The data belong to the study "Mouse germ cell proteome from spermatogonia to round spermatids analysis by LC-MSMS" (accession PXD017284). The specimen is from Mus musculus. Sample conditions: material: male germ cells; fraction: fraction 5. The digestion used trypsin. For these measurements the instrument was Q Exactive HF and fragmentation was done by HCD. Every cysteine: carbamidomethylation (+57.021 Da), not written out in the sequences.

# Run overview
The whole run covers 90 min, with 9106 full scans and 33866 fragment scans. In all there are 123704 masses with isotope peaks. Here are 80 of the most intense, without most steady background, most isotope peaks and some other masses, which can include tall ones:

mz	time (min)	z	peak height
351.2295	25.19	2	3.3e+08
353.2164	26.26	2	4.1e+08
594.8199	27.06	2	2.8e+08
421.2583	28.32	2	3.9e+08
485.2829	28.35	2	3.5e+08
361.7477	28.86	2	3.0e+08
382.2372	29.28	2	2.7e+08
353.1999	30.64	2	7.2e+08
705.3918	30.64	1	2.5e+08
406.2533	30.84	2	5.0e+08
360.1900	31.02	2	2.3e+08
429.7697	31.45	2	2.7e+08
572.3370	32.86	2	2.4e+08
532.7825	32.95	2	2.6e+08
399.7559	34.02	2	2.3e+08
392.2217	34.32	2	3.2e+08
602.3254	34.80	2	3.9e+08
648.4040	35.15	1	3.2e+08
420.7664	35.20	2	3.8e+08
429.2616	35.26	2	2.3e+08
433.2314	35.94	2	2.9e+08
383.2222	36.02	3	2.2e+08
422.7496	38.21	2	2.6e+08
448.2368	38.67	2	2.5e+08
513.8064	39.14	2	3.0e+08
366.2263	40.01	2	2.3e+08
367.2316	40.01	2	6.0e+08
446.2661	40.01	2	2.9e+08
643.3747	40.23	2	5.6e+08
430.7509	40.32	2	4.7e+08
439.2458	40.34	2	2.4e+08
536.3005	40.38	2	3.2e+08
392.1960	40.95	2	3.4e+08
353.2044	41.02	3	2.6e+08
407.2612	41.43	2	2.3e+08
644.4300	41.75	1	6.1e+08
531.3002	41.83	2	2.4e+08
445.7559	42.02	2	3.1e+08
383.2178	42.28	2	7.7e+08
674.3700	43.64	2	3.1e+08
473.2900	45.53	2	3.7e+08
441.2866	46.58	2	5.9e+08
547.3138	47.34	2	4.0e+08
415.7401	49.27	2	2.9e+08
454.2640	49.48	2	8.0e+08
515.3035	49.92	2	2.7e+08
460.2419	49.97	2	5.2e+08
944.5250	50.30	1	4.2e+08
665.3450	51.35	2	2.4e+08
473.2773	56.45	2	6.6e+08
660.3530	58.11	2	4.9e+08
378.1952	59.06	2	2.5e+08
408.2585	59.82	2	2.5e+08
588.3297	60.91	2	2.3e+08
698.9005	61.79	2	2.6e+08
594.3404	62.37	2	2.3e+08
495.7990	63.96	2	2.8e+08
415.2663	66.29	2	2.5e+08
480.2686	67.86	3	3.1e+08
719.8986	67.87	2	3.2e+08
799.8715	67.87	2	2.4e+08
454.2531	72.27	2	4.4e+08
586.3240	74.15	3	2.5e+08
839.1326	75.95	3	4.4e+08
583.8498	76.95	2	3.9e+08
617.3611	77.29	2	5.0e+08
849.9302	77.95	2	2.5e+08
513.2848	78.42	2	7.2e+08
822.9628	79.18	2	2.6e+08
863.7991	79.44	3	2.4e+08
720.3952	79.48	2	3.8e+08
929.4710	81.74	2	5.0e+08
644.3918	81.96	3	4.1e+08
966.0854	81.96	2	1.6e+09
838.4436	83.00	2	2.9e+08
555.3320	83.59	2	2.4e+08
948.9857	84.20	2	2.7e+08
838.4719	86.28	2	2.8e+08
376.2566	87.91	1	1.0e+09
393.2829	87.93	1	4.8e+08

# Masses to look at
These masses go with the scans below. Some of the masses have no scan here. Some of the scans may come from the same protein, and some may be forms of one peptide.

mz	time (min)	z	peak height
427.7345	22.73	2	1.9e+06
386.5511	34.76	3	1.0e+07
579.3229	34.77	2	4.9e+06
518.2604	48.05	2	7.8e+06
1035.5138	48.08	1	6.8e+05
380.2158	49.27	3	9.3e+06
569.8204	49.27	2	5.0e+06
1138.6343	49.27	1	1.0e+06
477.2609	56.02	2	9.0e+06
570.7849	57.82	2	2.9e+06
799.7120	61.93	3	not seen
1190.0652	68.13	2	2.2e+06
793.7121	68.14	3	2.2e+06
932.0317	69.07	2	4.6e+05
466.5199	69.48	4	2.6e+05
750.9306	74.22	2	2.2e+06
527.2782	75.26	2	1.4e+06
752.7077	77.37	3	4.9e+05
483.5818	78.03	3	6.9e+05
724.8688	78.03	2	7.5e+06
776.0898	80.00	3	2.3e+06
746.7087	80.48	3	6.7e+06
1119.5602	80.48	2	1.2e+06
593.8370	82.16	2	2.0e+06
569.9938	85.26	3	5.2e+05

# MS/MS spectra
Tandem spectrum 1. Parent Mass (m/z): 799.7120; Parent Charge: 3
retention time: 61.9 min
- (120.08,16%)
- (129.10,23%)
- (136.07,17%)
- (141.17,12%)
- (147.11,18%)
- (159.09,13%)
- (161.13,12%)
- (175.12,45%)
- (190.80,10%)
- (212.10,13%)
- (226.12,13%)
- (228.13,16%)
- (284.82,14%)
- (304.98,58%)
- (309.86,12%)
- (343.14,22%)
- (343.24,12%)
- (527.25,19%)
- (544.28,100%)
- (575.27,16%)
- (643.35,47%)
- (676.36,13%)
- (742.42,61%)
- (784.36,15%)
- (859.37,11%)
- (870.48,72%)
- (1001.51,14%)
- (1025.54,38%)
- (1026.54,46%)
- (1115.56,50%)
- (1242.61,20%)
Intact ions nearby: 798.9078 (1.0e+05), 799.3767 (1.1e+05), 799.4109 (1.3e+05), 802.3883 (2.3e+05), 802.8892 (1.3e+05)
Peaks accounted for:
175.12,y1
212.10,internal-PN
226.12,internal-PQ
228.13,internal-GAV
343.14,internal-NPM
527.25,y5-NH3
544.28,y5
643.35,y6
742.42,y7
784.36,b8
870.48,y9
1001.51,y10
1115.56,y11
Ranked matches:
1. GPM[Oxidation]PSGIQGPNPMNMGAVVPQGSR as its M+2 isotope (very likely, 85%)
2. another sequence or form (long shot, 15%)
Protein: Cleavage stimulation factor subunit 2 (Cstf2, Q8BIQ5)

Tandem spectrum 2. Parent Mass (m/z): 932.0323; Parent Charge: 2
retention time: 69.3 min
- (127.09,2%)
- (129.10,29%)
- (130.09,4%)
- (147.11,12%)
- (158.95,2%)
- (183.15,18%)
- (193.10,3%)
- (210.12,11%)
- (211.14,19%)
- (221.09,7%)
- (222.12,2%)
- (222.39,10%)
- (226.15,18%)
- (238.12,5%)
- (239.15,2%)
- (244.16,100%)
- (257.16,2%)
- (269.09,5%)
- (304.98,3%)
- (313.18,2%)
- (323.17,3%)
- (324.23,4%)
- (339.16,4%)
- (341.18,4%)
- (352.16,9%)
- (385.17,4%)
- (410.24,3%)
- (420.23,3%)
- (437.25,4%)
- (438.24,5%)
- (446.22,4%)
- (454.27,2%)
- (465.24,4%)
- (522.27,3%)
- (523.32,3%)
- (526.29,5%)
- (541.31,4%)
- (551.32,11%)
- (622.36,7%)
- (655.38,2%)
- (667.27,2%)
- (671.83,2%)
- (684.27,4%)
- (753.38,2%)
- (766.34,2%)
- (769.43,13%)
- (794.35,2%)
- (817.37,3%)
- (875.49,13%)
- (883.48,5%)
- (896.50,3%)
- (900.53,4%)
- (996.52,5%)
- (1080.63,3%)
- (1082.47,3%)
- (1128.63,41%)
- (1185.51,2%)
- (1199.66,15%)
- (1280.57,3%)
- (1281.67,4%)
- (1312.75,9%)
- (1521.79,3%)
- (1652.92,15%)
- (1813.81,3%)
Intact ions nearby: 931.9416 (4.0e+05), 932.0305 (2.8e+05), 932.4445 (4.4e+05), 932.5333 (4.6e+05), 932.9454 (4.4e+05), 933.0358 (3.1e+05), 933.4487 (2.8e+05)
Peaks accounted for:
183.15,a2
211.14,b2
324.23,internal-PII
339.16,internal-PPGS
341.18,internal-PGSV
454.27,internal-PGSVI
523.32,a6
551.32,b6
769.43,y15-H2O^2
875.49,y17^2
900.53,y8
1128.63,y10
1199.66,y11
1312.75,y12
1652.92,y16
Ranked matches:
1. LPPGSVIAPMPPIIHAPR (very likely, 90%)
Protein: Splicing factor 3A subunit 1 (Sf3a1, Q8K4Z5)

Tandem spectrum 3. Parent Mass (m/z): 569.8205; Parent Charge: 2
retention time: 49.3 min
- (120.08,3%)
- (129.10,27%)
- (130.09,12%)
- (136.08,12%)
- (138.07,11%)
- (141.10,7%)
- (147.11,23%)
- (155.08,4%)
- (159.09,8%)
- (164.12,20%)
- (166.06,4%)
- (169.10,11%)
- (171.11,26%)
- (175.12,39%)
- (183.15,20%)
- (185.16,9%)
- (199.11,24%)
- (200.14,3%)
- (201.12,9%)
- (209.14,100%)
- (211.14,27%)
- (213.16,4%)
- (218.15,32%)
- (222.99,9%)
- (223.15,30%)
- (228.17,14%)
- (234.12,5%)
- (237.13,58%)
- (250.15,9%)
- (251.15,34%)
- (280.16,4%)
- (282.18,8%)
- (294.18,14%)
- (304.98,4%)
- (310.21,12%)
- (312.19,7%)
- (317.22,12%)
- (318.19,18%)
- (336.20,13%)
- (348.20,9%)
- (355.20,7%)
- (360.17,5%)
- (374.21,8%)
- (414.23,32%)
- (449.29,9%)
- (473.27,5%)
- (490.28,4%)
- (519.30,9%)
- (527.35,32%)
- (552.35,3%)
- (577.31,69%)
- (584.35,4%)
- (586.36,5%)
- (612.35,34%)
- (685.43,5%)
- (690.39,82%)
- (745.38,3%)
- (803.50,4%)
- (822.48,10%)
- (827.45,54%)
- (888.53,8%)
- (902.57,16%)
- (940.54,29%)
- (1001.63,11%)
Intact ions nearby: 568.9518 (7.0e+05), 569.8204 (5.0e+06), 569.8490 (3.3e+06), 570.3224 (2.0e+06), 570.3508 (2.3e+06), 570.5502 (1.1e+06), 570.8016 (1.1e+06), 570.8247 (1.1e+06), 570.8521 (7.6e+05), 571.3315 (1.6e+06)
Peaks accounted for:
171.11,a2
175.12,y1
199.11,b2
294.18,b3-H2O
312.19,b3
348.20,internal-PLH
360.17,y3-NH3
414.23,y7^2
490.28,y4
519.30,y9^2
577.31,y5
690.39,y6
827.45,y7
940.54,y8
Ranked matches:
1. TPLHLSIMAR (near certain, 99%)
Protein: Rabankyrin-5 (Ankfy1, Q810B6)
Probably mixed in: HVVLYPLVAK (2+), giving y1 147.11, y2 218.15, b2 237.13, y3 317.22, b3 336.20, b4 449.29, y5 527.35, b5 612.35, y7 803.50, b7 822.48, y8 902.57, y9 1001.63

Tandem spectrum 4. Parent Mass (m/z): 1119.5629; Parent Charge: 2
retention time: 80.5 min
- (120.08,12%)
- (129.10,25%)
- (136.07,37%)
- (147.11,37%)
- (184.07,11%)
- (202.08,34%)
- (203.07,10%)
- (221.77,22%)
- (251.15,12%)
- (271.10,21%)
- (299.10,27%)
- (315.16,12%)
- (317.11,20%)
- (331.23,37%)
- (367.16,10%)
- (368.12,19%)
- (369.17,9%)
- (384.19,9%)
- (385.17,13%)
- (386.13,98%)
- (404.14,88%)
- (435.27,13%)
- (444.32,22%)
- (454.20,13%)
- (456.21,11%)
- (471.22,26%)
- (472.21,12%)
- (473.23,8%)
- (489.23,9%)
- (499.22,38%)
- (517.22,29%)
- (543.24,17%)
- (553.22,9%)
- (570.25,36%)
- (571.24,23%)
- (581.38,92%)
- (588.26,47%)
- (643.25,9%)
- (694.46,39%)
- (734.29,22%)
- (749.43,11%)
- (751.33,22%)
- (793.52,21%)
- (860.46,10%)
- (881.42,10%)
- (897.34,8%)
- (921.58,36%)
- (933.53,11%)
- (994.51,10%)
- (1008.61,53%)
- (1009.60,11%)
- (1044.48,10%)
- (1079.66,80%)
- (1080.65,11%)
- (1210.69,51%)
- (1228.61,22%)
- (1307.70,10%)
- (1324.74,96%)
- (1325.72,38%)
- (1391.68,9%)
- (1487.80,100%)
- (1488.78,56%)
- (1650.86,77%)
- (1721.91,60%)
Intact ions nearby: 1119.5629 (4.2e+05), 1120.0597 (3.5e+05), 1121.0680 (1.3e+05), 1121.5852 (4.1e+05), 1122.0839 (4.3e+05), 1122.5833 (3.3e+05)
Peaks accounted for:
129.10,y1-H2O
136.07,imm. Y
147.11,y1
184.07,internal-SN-H2O
202.08,internal-SN
203.07,b2
251.15,internal-IH
299.10,b3-H2O
315.16,internal-NSL
317.11,b3
331.23,y3
386.13,b4-H2O
404.14,b4
435.27,internal-IHLA
444.32,y4
489.23,a5
499.22,b5-H2O
517.22,b5
570.25,b6-H2O
571.24,b6-NH3
581.38,y5
588.26,b6
694.46,y6
734.29,b7-NH3
751.33,b7
793.52,y7
921.58,y9
1008.61,y10
1079.66,y11
1210.69,y12
1307.70,y13-NH3
1324.74,y13
1487.80,y14
1650.86,y15
1721.91,y16
Ranked matches:
1. DSNSLAYYNMASGAVIHLALK (near certain, 99%)
Protein: Splicing factor 3A subunit 1 (Sf3a1, Q8K4Z5)

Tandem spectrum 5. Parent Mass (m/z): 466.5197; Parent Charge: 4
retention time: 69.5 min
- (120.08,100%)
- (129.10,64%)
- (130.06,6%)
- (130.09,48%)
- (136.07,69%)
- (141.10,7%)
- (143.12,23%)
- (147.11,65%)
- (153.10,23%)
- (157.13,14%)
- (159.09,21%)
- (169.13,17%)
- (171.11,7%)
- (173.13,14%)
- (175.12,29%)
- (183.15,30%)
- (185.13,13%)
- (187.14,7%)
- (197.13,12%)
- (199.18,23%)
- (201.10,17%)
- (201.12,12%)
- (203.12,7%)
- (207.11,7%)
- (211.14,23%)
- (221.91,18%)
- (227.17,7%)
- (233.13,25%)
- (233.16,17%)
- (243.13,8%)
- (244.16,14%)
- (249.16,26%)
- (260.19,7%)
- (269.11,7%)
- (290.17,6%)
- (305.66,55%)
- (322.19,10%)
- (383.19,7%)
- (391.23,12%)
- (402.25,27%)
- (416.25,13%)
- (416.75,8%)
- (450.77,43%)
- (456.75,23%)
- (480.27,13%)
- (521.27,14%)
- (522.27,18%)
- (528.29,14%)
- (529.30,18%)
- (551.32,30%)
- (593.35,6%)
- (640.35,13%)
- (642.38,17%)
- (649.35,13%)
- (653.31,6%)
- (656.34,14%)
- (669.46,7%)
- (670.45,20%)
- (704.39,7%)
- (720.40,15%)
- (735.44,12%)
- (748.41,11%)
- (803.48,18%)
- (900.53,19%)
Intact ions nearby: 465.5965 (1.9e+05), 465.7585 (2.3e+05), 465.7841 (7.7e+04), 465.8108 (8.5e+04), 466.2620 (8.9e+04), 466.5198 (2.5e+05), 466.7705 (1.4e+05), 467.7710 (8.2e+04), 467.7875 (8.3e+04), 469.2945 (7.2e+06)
The same neutral mass as scan 2, in a different charge state and at about the same time. Shared peaks include that scan's b2, b6 and y8.
Peaks accounted for:
175.12,y1
183.15,a2
211.14,b2
402.25,y7^2
450.77,y8^2
480.27,y4
551.32,b6
593.35,y5
735.44,b8
803.48,y7
900.53,y8
Ranked matches:
1. LPPGSVIAPMPPIIHAPR (very likely, 90%)
Protein: Splicing factor 3A subunit 1 (Sf3a1, Q8K4Z5)

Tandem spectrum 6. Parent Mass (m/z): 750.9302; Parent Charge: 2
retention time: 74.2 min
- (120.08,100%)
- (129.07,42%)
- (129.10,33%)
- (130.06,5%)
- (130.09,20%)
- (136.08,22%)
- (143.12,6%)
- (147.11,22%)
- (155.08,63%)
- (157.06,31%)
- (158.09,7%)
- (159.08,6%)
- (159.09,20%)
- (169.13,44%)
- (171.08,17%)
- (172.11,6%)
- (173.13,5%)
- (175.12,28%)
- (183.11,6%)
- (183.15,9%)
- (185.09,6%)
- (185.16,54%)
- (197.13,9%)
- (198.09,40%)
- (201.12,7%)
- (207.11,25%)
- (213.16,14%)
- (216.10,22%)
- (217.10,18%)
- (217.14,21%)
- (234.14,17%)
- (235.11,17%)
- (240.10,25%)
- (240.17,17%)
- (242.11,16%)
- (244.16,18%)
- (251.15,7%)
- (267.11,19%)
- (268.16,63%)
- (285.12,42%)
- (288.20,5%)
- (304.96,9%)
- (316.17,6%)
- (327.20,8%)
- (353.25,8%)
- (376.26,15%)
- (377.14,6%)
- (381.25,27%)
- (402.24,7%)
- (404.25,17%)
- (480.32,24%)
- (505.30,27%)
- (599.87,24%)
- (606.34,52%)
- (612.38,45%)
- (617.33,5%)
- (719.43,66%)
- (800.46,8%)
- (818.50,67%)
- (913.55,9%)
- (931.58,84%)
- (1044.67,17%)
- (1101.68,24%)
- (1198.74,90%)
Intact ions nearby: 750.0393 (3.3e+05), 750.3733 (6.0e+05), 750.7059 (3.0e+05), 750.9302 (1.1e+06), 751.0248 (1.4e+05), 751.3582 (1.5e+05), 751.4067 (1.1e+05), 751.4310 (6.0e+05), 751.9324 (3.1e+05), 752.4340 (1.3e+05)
Peaks accounted for: nothing assigned
Ranked matches: no reliable match

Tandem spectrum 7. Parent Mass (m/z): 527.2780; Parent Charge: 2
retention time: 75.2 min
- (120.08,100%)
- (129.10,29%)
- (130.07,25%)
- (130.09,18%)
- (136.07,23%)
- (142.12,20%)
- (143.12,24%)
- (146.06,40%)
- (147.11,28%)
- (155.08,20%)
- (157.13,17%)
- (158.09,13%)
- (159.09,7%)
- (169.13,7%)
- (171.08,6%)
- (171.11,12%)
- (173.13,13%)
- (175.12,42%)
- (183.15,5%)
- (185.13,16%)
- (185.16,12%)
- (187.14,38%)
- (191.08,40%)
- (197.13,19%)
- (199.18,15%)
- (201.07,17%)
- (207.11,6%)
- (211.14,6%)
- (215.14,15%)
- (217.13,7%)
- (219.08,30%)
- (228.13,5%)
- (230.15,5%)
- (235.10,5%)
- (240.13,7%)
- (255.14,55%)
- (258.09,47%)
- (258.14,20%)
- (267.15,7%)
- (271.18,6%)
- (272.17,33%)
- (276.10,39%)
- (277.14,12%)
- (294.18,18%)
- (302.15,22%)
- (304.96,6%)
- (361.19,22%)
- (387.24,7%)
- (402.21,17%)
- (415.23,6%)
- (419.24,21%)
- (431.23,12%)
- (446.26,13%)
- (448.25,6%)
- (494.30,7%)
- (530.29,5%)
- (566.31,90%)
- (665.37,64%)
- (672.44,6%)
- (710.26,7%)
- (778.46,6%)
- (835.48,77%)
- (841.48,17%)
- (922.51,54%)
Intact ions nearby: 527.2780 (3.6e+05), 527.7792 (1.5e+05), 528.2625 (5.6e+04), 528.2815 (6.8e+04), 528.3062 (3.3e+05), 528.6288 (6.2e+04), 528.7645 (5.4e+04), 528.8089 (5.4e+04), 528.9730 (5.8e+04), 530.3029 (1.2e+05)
Peaks accounted for:
120.08,imm. F
143.12,internal-GL-CO
158.09,y1-NH3
171.11,internal-GL
175.12,y1
191.08,a2
201.07,b2-H2O
219.08,b2
240.13,internal-SGL-H2O
255.14,y2-NH3
258.09,b3-H2O
258.14,internal-SGL
272.17,y2
276.10,b3
402.21,y3-NH3
419.24,y3
566.31,y4
665.37,y5
778.46,y6
835.48,y7
922.51,y8
Ranked matches:
1. MSGLVFFPR (near certain, 99%)
Protein: Nuclease EXOG, mitochondrial (Exog, Q8C163)

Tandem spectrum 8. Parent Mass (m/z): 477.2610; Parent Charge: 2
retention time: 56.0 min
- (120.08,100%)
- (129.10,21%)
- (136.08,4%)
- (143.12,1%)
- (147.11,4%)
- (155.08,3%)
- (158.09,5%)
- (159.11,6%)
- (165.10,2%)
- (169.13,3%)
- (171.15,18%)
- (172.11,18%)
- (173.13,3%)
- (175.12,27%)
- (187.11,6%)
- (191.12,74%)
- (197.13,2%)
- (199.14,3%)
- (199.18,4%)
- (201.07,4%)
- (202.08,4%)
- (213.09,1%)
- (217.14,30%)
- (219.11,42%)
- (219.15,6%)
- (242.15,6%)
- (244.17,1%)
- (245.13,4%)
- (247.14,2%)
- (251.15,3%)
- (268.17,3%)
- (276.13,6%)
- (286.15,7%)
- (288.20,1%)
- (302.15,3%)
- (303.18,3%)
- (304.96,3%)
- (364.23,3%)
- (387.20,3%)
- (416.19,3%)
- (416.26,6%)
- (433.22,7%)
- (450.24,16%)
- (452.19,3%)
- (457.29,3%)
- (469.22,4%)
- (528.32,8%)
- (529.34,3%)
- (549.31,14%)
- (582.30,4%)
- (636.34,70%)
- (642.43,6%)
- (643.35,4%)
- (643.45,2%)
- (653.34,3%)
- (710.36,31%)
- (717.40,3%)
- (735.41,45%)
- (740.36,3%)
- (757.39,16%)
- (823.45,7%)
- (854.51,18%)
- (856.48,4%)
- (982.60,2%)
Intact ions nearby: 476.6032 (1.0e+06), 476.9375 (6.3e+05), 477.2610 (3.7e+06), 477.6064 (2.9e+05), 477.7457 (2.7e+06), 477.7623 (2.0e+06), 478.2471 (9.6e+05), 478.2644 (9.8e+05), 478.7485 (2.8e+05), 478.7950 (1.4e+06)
Peaks accounted for: nothing assigned
Ranked matches: no peptide assigned

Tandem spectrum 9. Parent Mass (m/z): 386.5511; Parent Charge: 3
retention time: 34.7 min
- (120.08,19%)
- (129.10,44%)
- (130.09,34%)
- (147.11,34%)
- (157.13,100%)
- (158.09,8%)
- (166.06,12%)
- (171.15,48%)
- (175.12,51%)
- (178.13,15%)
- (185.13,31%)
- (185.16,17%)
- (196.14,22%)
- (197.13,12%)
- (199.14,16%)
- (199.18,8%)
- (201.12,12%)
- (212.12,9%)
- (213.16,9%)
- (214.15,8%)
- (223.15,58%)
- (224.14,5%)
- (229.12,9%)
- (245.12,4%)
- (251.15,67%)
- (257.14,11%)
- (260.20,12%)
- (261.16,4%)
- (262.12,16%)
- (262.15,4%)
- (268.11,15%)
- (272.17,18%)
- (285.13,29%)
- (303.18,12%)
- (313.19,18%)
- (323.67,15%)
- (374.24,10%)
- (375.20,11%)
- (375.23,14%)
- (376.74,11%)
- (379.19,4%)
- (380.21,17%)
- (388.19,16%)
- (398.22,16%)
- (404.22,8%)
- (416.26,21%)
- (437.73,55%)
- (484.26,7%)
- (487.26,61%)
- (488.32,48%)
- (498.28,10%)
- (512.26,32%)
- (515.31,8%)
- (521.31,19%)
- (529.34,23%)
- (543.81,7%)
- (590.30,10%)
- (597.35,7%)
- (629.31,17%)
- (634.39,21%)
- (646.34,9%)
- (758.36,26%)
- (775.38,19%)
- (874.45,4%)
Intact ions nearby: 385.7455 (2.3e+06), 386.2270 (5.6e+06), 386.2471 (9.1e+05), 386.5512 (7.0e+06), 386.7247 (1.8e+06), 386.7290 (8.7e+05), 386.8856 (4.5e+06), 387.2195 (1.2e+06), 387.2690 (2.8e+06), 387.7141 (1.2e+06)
Peaks accounted for:
157.13,a2
158.09,y1-NH3
175.12,y1
185.13,b2
272.17,y2
323.67,y5^2
379.19,y6-H2O^2
388.19,y6^2
437.73,y7^2
487.26,y8^2
498.28,y4-NH3
515.31,y4
543.81,y9^2
629.31,y5-NH3
646.34,y5
758.36,y6-NH3
775.38,y6
874.45,y7
Ranked matches:
1. ALVVEMSRPR (near certain, 99%)
Protein: RNA-binding protein 14 (Rbm14, Q8C2Q3)

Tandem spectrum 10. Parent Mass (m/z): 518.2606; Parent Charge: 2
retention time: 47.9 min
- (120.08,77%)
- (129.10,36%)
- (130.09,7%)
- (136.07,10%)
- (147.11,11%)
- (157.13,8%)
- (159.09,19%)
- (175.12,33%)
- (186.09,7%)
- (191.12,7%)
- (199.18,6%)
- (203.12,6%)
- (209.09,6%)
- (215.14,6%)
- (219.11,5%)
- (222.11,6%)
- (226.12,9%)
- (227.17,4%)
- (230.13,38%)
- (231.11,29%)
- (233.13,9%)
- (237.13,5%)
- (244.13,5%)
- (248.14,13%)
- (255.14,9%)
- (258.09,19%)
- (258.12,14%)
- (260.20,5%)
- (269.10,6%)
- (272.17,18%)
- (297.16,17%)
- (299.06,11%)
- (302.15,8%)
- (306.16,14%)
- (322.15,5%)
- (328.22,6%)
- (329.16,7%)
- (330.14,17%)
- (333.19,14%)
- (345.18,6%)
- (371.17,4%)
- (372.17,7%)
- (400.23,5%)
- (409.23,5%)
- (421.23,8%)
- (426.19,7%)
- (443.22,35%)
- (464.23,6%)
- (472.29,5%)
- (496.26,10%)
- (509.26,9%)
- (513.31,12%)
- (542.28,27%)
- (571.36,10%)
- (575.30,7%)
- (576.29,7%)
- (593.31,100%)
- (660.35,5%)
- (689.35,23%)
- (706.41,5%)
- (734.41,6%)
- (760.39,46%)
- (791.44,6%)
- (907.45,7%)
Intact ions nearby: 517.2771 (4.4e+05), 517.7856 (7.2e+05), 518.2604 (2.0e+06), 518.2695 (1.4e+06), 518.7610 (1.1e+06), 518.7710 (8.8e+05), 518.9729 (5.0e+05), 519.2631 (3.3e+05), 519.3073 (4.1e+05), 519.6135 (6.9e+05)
Peaks accounted for:
120.08,imm. F
175.12,y1
191.12,internal-FA-CO
219.11,internal-FA
237.13,internal-VH
248.14,a2
258.12,b2-H2O
269.10,internal-HM
306.16,y2
329.16,b3-H2O
330.14,b3-NH3
345.18,y5^2
426.19,y3-NH3
443.22,y3
509.26,p-H2O^2
542.28,y4
575.30,b5-H2O
689.35,y5
760.39,y6
907.45,y7
Ranked matches:
1. QFAFVHMR (near certain, 99%)
Protein: RNA-binding protein 14 (Rbm14, Q8C2Q3)

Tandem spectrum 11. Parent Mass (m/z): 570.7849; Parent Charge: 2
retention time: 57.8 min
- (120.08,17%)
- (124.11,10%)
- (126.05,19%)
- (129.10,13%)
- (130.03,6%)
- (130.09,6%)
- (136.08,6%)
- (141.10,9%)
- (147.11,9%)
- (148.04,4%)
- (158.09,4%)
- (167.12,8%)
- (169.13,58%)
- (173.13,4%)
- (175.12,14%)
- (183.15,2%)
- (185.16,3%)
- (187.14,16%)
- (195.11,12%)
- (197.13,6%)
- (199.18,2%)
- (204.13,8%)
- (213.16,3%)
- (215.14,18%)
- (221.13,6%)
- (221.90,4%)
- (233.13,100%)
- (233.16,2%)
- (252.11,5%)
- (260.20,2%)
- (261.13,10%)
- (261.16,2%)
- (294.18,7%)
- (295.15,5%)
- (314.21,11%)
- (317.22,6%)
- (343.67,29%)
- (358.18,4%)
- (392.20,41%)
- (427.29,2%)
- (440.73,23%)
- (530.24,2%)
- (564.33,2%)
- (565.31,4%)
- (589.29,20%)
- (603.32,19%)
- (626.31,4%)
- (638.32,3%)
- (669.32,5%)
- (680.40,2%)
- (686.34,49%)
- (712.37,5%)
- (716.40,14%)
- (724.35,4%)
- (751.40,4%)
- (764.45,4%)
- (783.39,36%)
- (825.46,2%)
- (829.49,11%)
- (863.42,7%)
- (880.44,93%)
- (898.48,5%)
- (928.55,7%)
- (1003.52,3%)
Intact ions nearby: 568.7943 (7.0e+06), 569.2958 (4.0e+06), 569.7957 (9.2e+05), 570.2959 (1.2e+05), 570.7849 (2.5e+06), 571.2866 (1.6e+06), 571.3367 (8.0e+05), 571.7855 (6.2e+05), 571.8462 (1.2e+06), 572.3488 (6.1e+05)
Peaks accounted for:
158.09,y1-NH3
167.12,internal-PP-CO
175.12,y1
195.11,internal-PP
197.13,b2-CH4SO
233.13,a2
261.13,b2
294.18,b3-CH4SO
295.15,y4^2
343.67,y5^2
358.18,b3
392.20,y6^2
440.73,y7^2
589.29,y4
669.32,y5-NH3
686.34,y5
783.39,y6
863.42,y7-NH3
880.44,y7
Ranked matches:
1. M[Oxidation]LPPPPMWR (near certain, 99%)
Protein: RNA-binding protein with serine-rich domain 1 (Rnps1, Q99M28)

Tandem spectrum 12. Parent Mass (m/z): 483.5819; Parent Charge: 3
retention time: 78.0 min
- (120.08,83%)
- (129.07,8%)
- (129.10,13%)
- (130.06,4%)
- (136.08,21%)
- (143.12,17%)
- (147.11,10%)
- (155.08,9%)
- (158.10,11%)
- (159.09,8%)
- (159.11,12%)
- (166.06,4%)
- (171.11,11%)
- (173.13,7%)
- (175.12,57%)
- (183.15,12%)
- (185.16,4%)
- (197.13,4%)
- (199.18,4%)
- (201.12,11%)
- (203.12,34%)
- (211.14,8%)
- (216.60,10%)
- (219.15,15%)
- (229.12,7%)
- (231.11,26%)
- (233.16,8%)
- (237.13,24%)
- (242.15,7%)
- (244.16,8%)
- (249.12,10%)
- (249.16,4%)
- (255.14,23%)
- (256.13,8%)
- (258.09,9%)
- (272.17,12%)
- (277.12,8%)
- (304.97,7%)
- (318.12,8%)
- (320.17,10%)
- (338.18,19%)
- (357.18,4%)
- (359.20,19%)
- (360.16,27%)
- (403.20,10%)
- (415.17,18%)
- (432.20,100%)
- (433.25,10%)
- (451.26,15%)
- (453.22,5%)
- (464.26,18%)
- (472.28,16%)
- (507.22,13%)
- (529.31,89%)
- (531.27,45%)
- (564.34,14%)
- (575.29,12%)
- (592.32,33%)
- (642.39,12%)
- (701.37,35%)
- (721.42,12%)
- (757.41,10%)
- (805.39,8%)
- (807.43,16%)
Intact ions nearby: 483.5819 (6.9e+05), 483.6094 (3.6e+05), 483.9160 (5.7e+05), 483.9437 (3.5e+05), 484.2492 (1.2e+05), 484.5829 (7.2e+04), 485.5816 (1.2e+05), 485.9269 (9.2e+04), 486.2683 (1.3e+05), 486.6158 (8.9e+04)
Peaks accounted for:
120.08,imm. F
143.12,internal-GI-CO
171.11,internal-GI
175.12,y1
197.13,internal-VP
201.12,internal-VE-CO
203.12,a2
216.60,y3^2
229.12,internal-VE
231.11,b2
242.15,internal-LQ
249.12,internal-EF-CO
258.09,internal-PC
277.12,internal-EF
318.12,y2-NH3
360.16,b3
415.17,y3-NH3
432.20,y3
507.22,b4
531.27,y4
701.37,y6
805.39,b7
Ranked matches:
1. MVEFLQGIVPCR (near certain, 99%)
Protein: 60S ribosomal export protein NMD3 (Nmd3, Q99L48)
Probably mixed in: VHTILQDLGLSPR (3+), giving b2 237.13, y2 272.17, b3 338.18, y3 359.20, b4 451.26, y4 472.28, y5 529.31, b5 564.34, y6 642.39, y7 757.41, b7 807.43

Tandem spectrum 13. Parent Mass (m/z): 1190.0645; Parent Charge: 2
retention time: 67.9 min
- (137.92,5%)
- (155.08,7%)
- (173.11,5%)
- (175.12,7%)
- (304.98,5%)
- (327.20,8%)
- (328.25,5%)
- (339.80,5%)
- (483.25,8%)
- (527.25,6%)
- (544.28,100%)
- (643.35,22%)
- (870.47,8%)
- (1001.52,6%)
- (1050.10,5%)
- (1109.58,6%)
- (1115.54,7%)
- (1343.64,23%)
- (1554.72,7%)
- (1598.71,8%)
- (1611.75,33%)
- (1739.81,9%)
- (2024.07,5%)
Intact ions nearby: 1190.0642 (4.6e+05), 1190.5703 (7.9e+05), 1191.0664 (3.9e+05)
Peaks accounted for:
155.08,b2
175.12,y1
327.20,internal-GAVV
483.25,internal-PSGIQ
527.25,y5-NH3
544.28,y5
643.35,y6
870.47,y9
1001.52,y10
1115.54,y11
1343.64,y13
1554.72,y15
1611.75,y16
1739.81,y17
Ranked matches:
1. GPMPSGIQGPNPMNMGAVVPQGSR (very likely, 90%)
Protein: Cleavage stimulation factor subunit 2 (Cstf2, Q8BIQ5)

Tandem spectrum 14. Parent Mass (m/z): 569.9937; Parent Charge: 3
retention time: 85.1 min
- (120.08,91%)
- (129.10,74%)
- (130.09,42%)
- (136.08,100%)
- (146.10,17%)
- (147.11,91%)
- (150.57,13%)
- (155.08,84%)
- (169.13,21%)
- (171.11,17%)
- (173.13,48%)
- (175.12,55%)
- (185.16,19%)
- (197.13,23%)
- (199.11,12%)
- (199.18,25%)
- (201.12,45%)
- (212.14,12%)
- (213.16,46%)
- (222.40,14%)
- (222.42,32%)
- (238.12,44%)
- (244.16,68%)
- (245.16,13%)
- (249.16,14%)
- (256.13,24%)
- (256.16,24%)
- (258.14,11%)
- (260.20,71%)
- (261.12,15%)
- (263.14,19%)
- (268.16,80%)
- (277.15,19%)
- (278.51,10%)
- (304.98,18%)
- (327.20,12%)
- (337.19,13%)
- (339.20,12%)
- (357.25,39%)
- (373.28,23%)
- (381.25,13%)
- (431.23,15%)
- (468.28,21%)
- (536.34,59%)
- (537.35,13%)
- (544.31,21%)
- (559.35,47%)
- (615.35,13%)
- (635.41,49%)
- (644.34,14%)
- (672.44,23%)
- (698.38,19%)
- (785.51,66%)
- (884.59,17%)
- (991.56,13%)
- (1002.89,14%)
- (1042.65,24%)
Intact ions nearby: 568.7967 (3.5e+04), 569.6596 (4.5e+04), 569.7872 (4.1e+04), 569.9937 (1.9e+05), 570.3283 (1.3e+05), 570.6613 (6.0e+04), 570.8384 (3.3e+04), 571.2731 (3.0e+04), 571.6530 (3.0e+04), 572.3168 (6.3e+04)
Peaks accounted for:
129.10,y1-H2O
130.09,y1-NH3
136.08,imm. Y
147.11,y1
256.16,internal-AIA
260.20,y2
261.12,b2
268.16,internal-PVA
373.28,y3
381.25,internal-PVAI
431.23,b4
536.34,y4
544.31,b5
615.35,b6
635.41,y5
698.38,b7-H2O
991.56,y9
Ranked matches:
1. YPVAIATAGDLVYLLK as its M+1 isotope (near certain, 99%)
Protein: F-box/WD repeat-containing protein 8 (Fbxw8, Q8BIA4)

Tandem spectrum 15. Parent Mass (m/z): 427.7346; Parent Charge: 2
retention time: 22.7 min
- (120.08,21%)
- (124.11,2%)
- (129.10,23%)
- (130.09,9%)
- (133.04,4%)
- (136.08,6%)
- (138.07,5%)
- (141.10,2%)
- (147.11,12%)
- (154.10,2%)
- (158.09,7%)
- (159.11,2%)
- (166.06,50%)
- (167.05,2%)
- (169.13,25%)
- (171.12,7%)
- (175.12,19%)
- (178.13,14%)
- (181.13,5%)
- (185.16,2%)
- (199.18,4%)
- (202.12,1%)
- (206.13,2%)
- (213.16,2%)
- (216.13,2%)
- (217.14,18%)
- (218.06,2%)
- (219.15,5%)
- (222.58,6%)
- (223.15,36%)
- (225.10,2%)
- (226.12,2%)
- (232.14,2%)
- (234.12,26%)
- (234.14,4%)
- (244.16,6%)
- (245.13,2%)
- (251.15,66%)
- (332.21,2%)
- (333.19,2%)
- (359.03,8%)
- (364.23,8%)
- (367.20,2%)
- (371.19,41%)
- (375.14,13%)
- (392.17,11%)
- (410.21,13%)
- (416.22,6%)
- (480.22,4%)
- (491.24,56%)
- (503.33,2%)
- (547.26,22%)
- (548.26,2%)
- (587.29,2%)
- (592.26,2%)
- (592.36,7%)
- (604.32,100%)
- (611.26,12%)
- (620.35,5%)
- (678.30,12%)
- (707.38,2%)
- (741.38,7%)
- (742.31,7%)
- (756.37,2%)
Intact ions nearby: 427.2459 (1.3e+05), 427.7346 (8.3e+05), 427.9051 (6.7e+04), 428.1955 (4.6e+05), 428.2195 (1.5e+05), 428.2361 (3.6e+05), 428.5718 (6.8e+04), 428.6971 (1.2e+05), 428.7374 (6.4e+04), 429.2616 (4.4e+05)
Peaks accounted for:
133.04,imm. C(cam)
158.09,y1-NH3
175.12,y1
185.16,internal-LV-CO
213.16,internal-LV
218.06,internal-CG
223.15,a2
232.14,y2
251.15,b2
364.23,b3
371.19,y6^2
375.14,y3-NH3
392.17,y3
491.24,y4
587.29,y5-NH3
604.32,y5
741.38,y6
Ranked matches:
1. IHLVCGR (near certain, 99%)
Protein: Cation-independent mannose-6-phosphate receptor (Igf2r, Q07113)
Probably mixed in: IMMM[Oxidation]GTR (2+), giving b2 245.13, y3 333.19, y4 480.22, y5 611.26, y6 742.31

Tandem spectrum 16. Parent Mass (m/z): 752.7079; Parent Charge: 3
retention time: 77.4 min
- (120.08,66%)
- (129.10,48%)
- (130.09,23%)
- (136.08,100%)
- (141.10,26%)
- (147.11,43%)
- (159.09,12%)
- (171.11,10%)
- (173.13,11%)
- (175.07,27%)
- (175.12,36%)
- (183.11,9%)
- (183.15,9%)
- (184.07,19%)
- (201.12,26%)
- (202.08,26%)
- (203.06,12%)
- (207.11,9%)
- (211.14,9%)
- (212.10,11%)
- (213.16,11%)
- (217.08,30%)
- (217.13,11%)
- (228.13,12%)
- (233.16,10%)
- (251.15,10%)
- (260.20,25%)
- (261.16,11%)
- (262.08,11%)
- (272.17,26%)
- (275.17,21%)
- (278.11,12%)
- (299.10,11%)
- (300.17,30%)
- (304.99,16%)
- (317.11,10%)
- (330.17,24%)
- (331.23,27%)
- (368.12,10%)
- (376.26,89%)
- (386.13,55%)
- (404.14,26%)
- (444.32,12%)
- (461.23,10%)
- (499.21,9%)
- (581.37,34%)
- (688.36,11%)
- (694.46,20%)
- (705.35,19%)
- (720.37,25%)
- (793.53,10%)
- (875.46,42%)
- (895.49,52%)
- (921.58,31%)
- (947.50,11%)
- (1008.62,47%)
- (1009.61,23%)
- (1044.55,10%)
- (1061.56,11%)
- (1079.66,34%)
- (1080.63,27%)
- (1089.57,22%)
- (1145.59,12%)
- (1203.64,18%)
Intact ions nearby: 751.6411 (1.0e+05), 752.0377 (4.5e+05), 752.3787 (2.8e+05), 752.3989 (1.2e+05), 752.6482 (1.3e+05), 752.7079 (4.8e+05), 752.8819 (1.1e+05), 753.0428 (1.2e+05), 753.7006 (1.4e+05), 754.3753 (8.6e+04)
Peaks accounted for:
129.10,y1-H2O
130.09,y1-NH3
136.08,imm. Y
147.11,y1
175.07,a2
203.06,b2
228.13,internal-GAV
260.20,y2
299.10,b3-H2O
317.11,b3
331.23,y3
386.13,b4-H2O
404.14,b4
444.32,y4
499.21,b5-H2O
581.37,y5
694.46,y6
793.53,y7
921.58,y9
1008.62,y10
1079.66,y11
Ranked matches:
1. DSNSLAYYNM[Oxidation]ASGAVIHLALK as its M+2 isotope (near certain, 99%)
Protein: Splicing factor 3A subunit 1 (Sf3a1, Q8K4Z5)

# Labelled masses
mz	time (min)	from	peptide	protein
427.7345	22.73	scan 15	IHLVCGR	Igf2r
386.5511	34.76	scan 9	ALVVEMSRPR	Rbm14
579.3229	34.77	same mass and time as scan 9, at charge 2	ALVVEMSRPR	Rbm14
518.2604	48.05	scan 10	QFAFVHMR	Rbm14
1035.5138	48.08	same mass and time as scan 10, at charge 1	QFAFVHMR	Rbm14
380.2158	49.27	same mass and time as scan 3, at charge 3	TPLHLSIMAR	Ankfy1
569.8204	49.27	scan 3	TPLHLSIMAR	Ankfy1
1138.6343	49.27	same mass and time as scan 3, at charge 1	TPLHLSIMAR	Ankfy1
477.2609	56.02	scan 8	not assigned	-
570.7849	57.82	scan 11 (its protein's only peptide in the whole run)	M[Oxidation]LPPPPMWR	Rnps1 (rests on one peptide)
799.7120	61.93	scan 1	GPM[Oxidation]PSGIQGPNPMNMGAVVPQGSR as its M+2 isotope	Cstf2
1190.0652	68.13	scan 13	GPMPSGIQGPNPMNMGAVVPQGSR	Cstf2
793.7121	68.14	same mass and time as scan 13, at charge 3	GPMPSGIQGPNPMNMGAVVPQGSR	Cstf2
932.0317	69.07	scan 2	LPPGSVIAPMPPIIHAPR	Sf3a1
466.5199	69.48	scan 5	LPPGSVIAPMPPIIHAPR	Sf3a1
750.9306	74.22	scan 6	not assigned	-
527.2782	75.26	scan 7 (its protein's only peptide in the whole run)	MSGLVFFPR	Exog (rests on one peptide)
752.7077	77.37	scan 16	DSNSLAYYNM[Oxidation]ASGAVIHLALK as its M+2 isotope	Sf3a1
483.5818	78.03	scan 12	MVEFLQGIVPCR	Nmd3
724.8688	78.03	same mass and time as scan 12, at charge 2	MVEFLQGIVPCR	Nmd3
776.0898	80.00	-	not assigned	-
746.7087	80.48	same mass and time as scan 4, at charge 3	DSNSLAYYNMASGAVIHLALK	Sf3a1
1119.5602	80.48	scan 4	DSNSLAYYNMASGAVIHLALK	Sf3a1
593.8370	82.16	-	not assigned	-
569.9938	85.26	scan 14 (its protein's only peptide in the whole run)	YPVAIATAGDLVYLLK as its M+1 isotope	Fbxw8 (rests on one peptide)

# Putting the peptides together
- Scans 2, 4, 5 and 16: 2 peptides of Splicing factor 3A subunit 1 (Sf3a1, Q8K4Z5). These scans cover residues 606-623 and 764-784 of its 791 residues.
- Scans 9 and 10: 2 peptides of RNA-binding protein 14 (Rbm14, Q8C2Q3). These scans cover residues 36-43 and 65-74 of its 669 residues.